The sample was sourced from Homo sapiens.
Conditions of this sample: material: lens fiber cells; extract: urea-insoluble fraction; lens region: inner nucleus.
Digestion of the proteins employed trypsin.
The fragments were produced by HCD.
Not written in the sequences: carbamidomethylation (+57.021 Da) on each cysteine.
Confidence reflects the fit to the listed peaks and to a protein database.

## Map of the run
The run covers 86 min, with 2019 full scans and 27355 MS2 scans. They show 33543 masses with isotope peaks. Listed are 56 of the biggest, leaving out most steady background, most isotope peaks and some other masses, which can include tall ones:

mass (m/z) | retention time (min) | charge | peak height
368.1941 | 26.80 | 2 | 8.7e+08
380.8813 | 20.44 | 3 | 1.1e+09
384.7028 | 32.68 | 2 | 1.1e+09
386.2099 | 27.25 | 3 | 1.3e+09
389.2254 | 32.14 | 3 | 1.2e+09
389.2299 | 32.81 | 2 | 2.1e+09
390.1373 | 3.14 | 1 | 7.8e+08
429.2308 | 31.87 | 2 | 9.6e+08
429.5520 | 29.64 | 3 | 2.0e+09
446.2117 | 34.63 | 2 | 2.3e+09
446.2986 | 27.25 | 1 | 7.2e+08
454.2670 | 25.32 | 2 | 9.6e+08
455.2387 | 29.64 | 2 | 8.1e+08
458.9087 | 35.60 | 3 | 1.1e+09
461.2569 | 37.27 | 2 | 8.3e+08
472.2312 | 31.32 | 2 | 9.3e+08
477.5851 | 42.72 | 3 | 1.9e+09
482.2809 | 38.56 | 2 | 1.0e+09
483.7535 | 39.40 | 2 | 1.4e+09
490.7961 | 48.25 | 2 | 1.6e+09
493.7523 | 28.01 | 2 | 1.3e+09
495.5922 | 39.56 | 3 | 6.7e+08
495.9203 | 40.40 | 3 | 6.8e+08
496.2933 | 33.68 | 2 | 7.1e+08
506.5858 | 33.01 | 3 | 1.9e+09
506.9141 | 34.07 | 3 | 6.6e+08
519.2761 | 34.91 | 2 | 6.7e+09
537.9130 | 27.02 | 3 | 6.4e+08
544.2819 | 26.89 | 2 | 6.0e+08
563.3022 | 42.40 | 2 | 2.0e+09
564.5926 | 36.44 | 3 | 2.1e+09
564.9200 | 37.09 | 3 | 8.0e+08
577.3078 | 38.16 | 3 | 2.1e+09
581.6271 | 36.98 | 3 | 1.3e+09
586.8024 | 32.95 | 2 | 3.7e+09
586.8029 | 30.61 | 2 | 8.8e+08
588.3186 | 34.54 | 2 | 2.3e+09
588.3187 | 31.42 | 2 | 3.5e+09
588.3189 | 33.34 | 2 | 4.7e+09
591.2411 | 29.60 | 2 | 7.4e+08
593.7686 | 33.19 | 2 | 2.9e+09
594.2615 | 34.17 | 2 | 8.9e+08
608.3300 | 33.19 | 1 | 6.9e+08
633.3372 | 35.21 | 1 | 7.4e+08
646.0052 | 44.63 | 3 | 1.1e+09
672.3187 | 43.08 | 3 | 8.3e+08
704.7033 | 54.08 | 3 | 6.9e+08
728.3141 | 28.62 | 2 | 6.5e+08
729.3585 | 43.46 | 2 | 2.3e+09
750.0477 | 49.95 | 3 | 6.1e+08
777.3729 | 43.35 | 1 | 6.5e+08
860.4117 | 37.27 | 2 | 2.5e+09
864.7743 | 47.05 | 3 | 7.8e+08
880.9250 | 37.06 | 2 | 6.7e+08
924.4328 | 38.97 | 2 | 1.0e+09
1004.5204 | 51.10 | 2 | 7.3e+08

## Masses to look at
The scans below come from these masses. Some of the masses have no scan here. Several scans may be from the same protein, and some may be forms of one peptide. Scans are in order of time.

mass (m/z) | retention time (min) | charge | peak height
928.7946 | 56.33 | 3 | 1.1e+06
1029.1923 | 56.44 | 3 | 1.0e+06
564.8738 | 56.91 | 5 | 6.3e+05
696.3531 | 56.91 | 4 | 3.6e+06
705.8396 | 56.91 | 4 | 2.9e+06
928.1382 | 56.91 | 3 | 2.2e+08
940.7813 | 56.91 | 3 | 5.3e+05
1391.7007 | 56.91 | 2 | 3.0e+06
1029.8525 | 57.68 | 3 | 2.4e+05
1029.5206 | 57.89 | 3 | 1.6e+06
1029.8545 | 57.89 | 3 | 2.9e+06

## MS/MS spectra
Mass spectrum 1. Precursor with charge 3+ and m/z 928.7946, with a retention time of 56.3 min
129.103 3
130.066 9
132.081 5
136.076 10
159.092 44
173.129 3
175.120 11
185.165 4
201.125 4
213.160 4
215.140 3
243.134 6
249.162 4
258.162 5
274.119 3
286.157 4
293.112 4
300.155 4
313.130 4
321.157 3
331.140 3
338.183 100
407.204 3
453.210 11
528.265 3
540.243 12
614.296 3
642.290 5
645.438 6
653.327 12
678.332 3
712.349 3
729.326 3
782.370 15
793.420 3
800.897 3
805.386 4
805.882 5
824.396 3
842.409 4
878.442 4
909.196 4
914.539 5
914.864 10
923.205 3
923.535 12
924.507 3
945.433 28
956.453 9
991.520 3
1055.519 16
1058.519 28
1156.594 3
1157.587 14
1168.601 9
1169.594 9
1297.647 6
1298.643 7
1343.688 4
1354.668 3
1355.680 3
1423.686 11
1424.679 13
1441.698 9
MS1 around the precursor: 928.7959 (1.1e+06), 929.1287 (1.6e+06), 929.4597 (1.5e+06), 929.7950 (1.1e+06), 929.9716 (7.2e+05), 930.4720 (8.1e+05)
Proposed peptides:
1) FN[+0.9840]EIHSLNVLEGSWVLYELSN[+0.9840]YR (prob. 0.95)
Protein: Gamma-crystallin D (CRYGD, P07320)
What each peak is: 338.183 = y(2), 159.092 = imm. W, 945.433 = y(7), 1058.519 = y(8), 1055.519 = b(9), 782.370 = y(6), 1157.587 = y(9), 1424.679 = b(13)-NH3, 540.243 = y(4), 653.327 = y(5), 175.120 = y(1), 1423.686 = b(13)-H2O, 453.210 = y(3), 136.076 = imm. Y, 1168.601 = b(10), 1441.698 = b(13), 956.453 = b(8), 1298.643 = b(11) 13C, 1297.647 = b(11), 243.134 = internal EI, 805.882 = b(14)-NH3++, 258.162 = internal WV-CO, 642.290 = b(5), 201.125 = internal SL, 185.165 = internal VL-CO, 842.409 = b(7), 313.130 = internal GSW-H2O, 286.157 = internal WV, 213.160 = internal VL, 300.155 = internal LEG, 805.386 = b(14)-H2O++, 293.112 = internal YE, 824.396 = b(7)-H2O, 1355.680 = b(12) 13C, 274.119 = internal SW, 528.265 = b(9)++, 1354.668 = b(12), 712.349 = b(13)-H2O++, 614.296 = a(5), 729.326 = b(6), 215.140 = internal EI-CO, 331.140 = internal GSW, 173.129 = internal SL-CO, 321.157 = y(2)-NH3

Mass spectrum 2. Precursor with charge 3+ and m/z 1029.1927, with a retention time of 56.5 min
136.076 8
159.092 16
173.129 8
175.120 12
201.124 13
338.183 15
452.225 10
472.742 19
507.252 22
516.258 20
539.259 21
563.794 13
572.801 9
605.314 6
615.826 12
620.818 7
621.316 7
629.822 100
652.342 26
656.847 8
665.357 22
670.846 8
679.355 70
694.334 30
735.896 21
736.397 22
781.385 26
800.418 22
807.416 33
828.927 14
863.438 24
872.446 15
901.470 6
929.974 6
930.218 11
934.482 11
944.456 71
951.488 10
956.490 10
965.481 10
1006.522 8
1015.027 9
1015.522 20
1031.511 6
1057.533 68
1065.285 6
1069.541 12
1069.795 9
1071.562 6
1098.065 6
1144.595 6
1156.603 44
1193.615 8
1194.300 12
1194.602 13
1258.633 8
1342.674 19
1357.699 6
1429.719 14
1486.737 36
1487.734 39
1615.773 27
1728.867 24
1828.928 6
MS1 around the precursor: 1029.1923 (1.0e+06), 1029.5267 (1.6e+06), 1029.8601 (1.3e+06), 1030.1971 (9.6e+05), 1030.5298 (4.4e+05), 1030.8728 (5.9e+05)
Proposed peptides:
1) FRFNEIHSLNVLEGSWVLYELSNYR (prob. 0.99)
Protein: Gamma-crystallin D (CRYGD, P07320)
What each peak is: 629.822 = b(10)++, 679.355 = b(11)++, 1057.533 = y(8), 1156.603 = y(9), 1487.734 = y(12) 13C, 1486.737 = y(12), 807.416 = b(6), 694.334 = b(5), 1615.773 = y(13), 781.385 = y(6), 652.342 = y(5), 863.438 = b(15)-H2O++, 1728.867 = y(14), 800.418 = b(13)++, 736.397 = b(12)++ 13C, 507.252 = b(8)-H2O++, 735.896 = b(12)++, 539.259 = y(4), 516.258 = b(8)++, 1015.522 = b(17)++ 13C, 1342.674 = y(10), 472.742 = b(7)++, 159.092 = imm. W, 872.446 = b(15)++, 338.183 = y(2), 1429.719 = y(11), 828.927 = b(14)++, 201.124 = internal SL, 563.794 = b(9)-H2O++, 175.120 = y(1), 956.490 = b(16)-H2O++, 452.225 = y(3), 965.481 = b(16)++, 572.801 = b(9)++, 1015.027 = b(17)++, 173.129 = internal SL-CO, 1258.633 = b(10), 670.846 = b(11)-NH3++, 136.076 = imm. Y, 621.316 = b(10)-H2O++ 13C, 620.818 = b(10)-H2O++, 1031.511 = b(8), 1357.699 = b(11), 1071.562 = b(18)++, 1144.595 = b(9)

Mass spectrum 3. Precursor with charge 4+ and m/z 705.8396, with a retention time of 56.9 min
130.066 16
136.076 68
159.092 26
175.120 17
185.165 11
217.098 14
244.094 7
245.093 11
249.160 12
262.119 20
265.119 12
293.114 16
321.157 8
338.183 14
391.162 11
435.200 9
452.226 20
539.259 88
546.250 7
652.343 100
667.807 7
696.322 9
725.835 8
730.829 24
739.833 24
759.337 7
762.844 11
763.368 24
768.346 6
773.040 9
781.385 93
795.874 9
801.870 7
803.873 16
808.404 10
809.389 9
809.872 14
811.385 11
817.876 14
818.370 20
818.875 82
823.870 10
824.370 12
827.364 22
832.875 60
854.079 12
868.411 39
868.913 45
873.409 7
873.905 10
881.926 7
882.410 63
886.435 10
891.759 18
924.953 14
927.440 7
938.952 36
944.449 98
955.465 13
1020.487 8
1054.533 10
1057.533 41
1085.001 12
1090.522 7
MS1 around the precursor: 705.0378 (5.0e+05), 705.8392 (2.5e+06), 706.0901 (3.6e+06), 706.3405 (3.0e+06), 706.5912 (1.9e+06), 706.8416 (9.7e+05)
Compared with scan 2, this peptide measures about 265.23 Da lighter. Recurring here: scan 2's y(1), y(2), y(3), y(4), y(5), y(6) and y(8). Shifted by that mass, divided by the ion's charge: that scan's b(13)++ to 667.807 (b(11)++ here), b(14)++ to 696.322 (b(12)++ here), b(15)++ to 739.833 (b(13)++ here), b(16)++ to 832.875 (b(14)++ here), b(17)++ to 882.410 (b(15)++ here).
Proposed peptides:
1) FNEIHSLNVLEGSWVLYELSNYR with a calcium ion in place of two protons (+37.947 Da); the site is not settled (prob. 0.90)
Protein: Gamma-crystallin D (CRYGD, P07320)
What each peak is: 652.343 = y(5), 944.449 = y(7), 781.385 = y(6), 539.259 = y(4), 136.076 = imm. Y, 882.410 = b(15)++, 832.875 = b(14)++, 1057.533 = y(8), 938.952 = b(16)++, 159.092 = imm. W, 730.829 = b(13)-H2O++, 763.368 = y(6)-H2O, 739.833 = b(13)++, 827.364 = y(13)++, 262.119 = b(2), 452.226 = y(3), 891.759 = y(22)+++, 175.120 = y(1), 293.114 = internal YE, 338.183 = y(2), 955.465 = b(8), 265.119 = internal YE-CO, 824.370 = b(14)-H2O++ 13C, 1085.001 = b(18)++, 391.162 = b(3), 245.093 = b(2)-NH3, 873.905 = b(15)-H2O++ 13C, 823.870 = b(14)-H2O++, 1054.533 = b(9), 435.200 = y(3)-NH3, 696.322 = b(12)++, 773.040 = y(19)+++, 321.157 = b(5)++, 1020.487 = b(17)++, 1090.522 = y(18)++, 667.807 = b(11)++, 873.409 = b(15)-H2O++, 244.094 = internal NE

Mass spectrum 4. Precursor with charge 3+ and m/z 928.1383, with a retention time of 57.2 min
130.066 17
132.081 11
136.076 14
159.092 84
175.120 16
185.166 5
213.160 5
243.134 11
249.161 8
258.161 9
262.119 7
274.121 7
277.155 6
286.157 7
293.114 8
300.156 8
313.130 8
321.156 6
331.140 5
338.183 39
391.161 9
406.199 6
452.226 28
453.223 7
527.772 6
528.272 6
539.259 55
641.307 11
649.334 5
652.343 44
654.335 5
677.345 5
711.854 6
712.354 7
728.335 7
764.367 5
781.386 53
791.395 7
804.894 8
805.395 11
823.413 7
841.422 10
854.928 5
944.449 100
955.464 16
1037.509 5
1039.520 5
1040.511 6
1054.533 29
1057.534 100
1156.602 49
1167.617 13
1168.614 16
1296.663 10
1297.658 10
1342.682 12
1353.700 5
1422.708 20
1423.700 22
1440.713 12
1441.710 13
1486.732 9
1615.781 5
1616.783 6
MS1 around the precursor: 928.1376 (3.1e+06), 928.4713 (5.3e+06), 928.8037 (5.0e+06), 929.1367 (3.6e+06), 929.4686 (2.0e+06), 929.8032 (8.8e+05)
Against scan 3, the neutral mass is about 37.94 Da lighter. The peaks in common include scan 3's y(1), y(2), y(3), y(4), y(5), y(6), y(7) and y(8). Moved by the same mass, divided by the ion's charge: that scan's b(12)++ to 677.345.
Proposed peptides:
1) FNEIHSLNVLEGSWVLYELSNYR (prob. 0.99)
Protein: Gamma-crystallin D (CRYGD, P07320)
What each peak is: 1057.534 = y(8), 944.449 = y(7), 159.092 = imm. W, 539.259 = y(4), 781.386 = y(6), 1156.602 = y(9), 652.343 = y(5), 338.183 = y(2), 1054.533 = b(9), 452.226 = y(3), 1423.700 = b(13)-NH3, 1422.708 = b(13)-H2O, 1168.614 = b(10) 13C, 955.464 = b(8), 175.120 = y(1), 136.076 = imm. Y, 1441.710 = b(13) 13C, 1167.617 = b(10), 1342.682 = y(10), 1440.713 = b(13), 641.307 = b(5), 805.395 = b(14)-NH3++, 243.134 = internal EI, 1297.658 = b(11) 13C, 841.422 = b(7), 1296.663 = b(11), 258.161 = internal WV-CO, 391.161 = b(3), 1486.732 = y(12), 804.894 = b(14)-H2O++, 293.114 = internal YE, 313.130 = internal GSW-H2O, 249.161 = internal LY-CO, 300.156 = internal LEG, 823.413 = b(7)-H2O, 286.157 = internal WV, 262.119 = b(2), 712.354 = b(13)-NH3++, 274.121 = internal SW, 728.335 = b(6), 321.156 = b(5)++, 528.272 = b(9)++ 13C, 711.854 = b(13)-H2O++, 527.772 = b(9)++, 406.199 = internal LYE, 1616.783 = y(13) 13C, 277.155 = internal LY, 1040.511 = y(8)-NH3, 185.166 = internal VL-CO, 1615.781 = y(13), 677.345 = b(12)++, 331.140 = internal GSW, 854.928 = b(15)-NH3++, 1039.520 = y(8)-H2O, 1037.509 = b(9)-NH3, 213.160 = internal VL

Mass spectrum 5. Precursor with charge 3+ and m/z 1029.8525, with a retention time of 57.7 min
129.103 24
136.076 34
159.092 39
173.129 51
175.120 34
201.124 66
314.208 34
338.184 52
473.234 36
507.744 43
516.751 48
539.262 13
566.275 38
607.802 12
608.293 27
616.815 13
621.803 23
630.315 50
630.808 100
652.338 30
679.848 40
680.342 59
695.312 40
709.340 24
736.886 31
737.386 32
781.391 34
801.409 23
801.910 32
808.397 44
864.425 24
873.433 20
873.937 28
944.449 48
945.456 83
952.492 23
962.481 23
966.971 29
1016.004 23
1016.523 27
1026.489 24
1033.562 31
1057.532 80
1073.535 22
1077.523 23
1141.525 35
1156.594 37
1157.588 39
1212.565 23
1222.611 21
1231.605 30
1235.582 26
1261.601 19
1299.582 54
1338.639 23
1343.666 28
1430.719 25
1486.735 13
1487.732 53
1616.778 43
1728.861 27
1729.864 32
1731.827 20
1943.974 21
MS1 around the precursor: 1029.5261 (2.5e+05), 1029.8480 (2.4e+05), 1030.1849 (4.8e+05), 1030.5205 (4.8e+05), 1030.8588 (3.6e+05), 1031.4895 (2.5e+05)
Against scan 2, the neutral mass is about 1.98 Da heavier. Shared peaks include scan 2's y(2), y(4), y(5), y(6), y(8), y(9), y(12) and y(14). Shifted by that mass, divided by the ion's charge: scan 2's b(10)++ to 630.808, b(11)++ to 680.342, b(12)++ to 736.886, b(13)++ to 801.409, b(15)++ to 873.433.
Proposed peptides:
1) FRFN[+0.9840]EIHSLN[+0.9840]VLEGSWVLYELSNYR (prob. 0.95)
Protein: Gamma-crystallin D (CRYGD, P07320)
What each peak is: 630.808 = b(10)++, 945.456 = b(7), 1057.532 = y(8), 201.124 = internal SL, 680.342 = b(11)++, 338.184 = y(2), 173.129 = internal SL-CO, 516.751 = b(8)++, 944.449 = y(7), 808.397 = b(6), 507.744 = b(8)-H2O++, 695.312 = b(5), 1157.588 = y(9) 13C, 159.092 = imm. W, 566.275 = b(4), 1156.594 = y(9), 473.234 = b(7)++, 136.076 = imm. Y, 781.391 = y(6), 175.120 = y(1), 737.386 = b(12)++ 13C, 1729.864 = y(14) 13C, 801.910 = b(13)++ 13C, 736.886 = b(12)++, 652.338 = y(5), 873.937 = b(15)++ 13C, 1728.861 = y(14), 864.425 = b(15)-H2O++, 801.409 = b(13)++, 1016.004 = b(17)++, 621.803 = b(10)-H2O++, 873.433 = b(15)++, 539.262 = y(4), 1486.735 = y(12)

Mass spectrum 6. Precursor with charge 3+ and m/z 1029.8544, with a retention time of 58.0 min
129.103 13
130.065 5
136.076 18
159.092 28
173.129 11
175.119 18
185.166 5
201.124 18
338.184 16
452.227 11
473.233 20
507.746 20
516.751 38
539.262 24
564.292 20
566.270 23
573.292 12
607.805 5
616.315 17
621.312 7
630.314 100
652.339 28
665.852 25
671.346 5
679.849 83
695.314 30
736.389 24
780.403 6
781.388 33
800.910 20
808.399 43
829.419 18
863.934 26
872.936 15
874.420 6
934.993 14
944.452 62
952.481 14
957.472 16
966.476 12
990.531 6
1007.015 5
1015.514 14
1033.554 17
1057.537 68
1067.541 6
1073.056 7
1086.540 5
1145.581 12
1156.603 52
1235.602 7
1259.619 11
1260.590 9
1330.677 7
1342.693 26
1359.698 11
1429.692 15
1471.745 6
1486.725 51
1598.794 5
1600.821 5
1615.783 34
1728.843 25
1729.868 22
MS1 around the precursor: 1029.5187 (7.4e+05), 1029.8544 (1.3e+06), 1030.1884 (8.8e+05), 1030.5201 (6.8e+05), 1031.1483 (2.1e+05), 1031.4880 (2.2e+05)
Proposed peptides:
1) FRFN[+0.9840]EIHSLNVLEGSWVLYELSNYR selected as M+1 (prob. 0.90)
Protein: Gamma-crystallin D (CRYGD, P07320)
What each peak is: 630.314 = b(10)++, 679.849 = b(11)++, 1057.537 = y(8), 944.452 = y(7), 1156.603 = y(9), 1486.725 = y(12), 808.399 = b(6), 516.751 = b(8)++, 1615.783 = y(13), 781.388 = y(6), 695.314 = b(5), 652.339 = y(5), 159.092 = imm. W, 1342.693 = y(10), 863.934 = b(15)-H2O++, 1728.843 = y(14), 539.262 = y(4), 736.389 = b(12)++, 566.270 = b(4), 473.233 = b(7)++, 564.292 = b(9)-H2O++, 507.746 = b(8)-H2O++, 800.910 = b(13)++, 829.419 = b(14)++, 201.124 = internal SL, 175.119 = y(1), 136.076 = imm. Y, 957.472 = b(16)-NH3++, 338.184 = y(2), 872.936 = b(15)++, 1429.692 = y(11), 1015.514 = b(17)++, 573.292 = b(9)++, 1145.581 = b(9), 452.227 = y(3), 173.129 = internal SL-CO, 1259.619 = b(10), 621.312 = b(10)-H2O++, 780.403 = a(6), 1600.821 = b(13), 1007.015 = b(17)-NH3++, 671.346 = b(11)-NH3++

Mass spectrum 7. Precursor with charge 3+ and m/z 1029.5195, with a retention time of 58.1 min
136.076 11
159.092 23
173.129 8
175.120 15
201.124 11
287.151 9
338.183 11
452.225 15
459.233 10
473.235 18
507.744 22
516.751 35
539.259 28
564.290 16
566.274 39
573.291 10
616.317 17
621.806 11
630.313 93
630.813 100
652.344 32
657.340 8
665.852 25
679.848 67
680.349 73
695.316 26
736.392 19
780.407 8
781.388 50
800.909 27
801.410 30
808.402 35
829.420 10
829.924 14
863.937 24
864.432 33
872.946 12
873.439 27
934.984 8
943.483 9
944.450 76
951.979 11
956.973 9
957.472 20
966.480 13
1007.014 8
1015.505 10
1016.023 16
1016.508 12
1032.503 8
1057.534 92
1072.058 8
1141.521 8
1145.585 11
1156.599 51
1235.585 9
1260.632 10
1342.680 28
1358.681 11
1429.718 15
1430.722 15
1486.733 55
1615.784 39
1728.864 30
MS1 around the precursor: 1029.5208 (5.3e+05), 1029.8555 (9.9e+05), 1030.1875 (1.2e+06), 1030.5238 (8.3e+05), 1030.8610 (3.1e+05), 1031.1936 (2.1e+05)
Relative to scan 5, the neutral mass is about 1.00 Da lighter. Recurring here: that scan's y(4), y(5), y(6), y(7), y(8), y(9), y(12) and y(14). Shifted by that mass, divided by the ion's charge: that scan's b(10)++ to 630.313, b(11)++ to 679.848, b(12)++ to 736.392, b(13)++ to 800.909, b(15)++ to 872.946.
Proposed peptides:
1) FRFN[+0.9840]EIHSLNVLEGSWVLYELSNYR (prob. 0.98)
Protein: Gamma-crystallin D (CRYGD, P07320)
What each peak is: 630.813 = b(10)++ 13C, 630.313 = b(10)++, 1057.534 = y(8), 944.450 = y(7), 680.349 = b(11)++ 13C, 679.848 = b(11)++, 1486.733 = y(12), 1156.599 = y(9), 781.388 = y(6), 1615.784 = y(13), 566.274 = b(4), 516.751 = b(8)++, 808.402 = b(6), 864.432 = b(15)-NH3++, 652.344 = y(5), 801.410 = b(13)++ 13C, 1728.864 = y(14), 539.259 = y(4), 1342.680 = y(10), 800.909 = b(13)++, 695.316 = b(5), 863.937 = b(15)-H2O++, 159.092 = imm. W, 507.744 = b(8)-H2O++, 957.472 = b(16)-NH3++, 736.392 = b(12)++, 473.235 = b(7)++, 564.290 = b(9)-H2O++, 1430.722 = y(11) 13C, 452.225 = y(3), 175.120 = y(1), 1429.718 = y(11), 829.924 = b(14)++ 13C, 872.946 = b(15)++, 1358.681 = b(11), 621.806 = b(10)-NH3++, 136.076 = imm. Y, 338.183 = y(2), 201.124 = internal SL, 1145.585 = b(9), 829.420 = b(14)++, 573.291 = b(9)++, 1015.505 = b(17)++, 956.973 = b(16)-H2O++, 287.151 = b(2)-NH3, 1072.058 = b(18)++, 173.129 = internal SL-CO, 780.407 = a(6), 1032.503 = b(8)

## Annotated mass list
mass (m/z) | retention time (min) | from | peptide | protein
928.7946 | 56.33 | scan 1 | FN[+0.9840]EIHSLNVLEGSWVLYELSN[+0.9840]YR | CRYGD
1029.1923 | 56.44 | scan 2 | FRFNEIHSLNVLEGSWVLYELSNYR | CRYGD
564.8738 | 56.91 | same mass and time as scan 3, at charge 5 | FNEIHSLNVLEGSWVLYELSNYR with a calcium ion in place of two protons (+37.947 Da); the site is not settled | CRYGD
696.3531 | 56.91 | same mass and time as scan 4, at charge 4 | FNEIHSLNVLEGSWVLYELSNYR | CRYGD
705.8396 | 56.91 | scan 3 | FNEIHSLNVLEGSWVLYELSNYR with a calcium ion in place of two protons (+37.947 Da); the site is not settled | CRYGD
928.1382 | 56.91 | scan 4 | FNEIHSLNVLEGSWVLYELSNYR | CRYGD
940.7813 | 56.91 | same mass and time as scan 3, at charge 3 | FNEIHSLNVLEGSWVLYELSNYR with a calcium ion in place of two protons (+37.947 Da); the site is not settled | CRYGD
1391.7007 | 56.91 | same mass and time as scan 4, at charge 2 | FNEIHSLNVLEGSWVLYELSNYR | CRYGD
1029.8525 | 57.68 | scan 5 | FRFN[+0.9840]EIHSLN[+0.9840]VLEGSWVLYELSNYR | CRYGD
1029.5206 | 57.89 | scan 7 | FRFN[+0.9840]EIHSLNVLEGSWVLYELSNYR | CRYGD
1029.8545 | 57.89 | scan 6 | FRFN[+0.9840]EIHSLNVLEGSWVLYELSNYR selected as M+1 | CRYGD

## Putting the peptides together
- Scans 1, 2, 3, 4, 5, 6 and 7: 2 peptides of Gamma-crystallin D (CRYGD, P07320). These scans cover residues 116-140 of its 174 residues.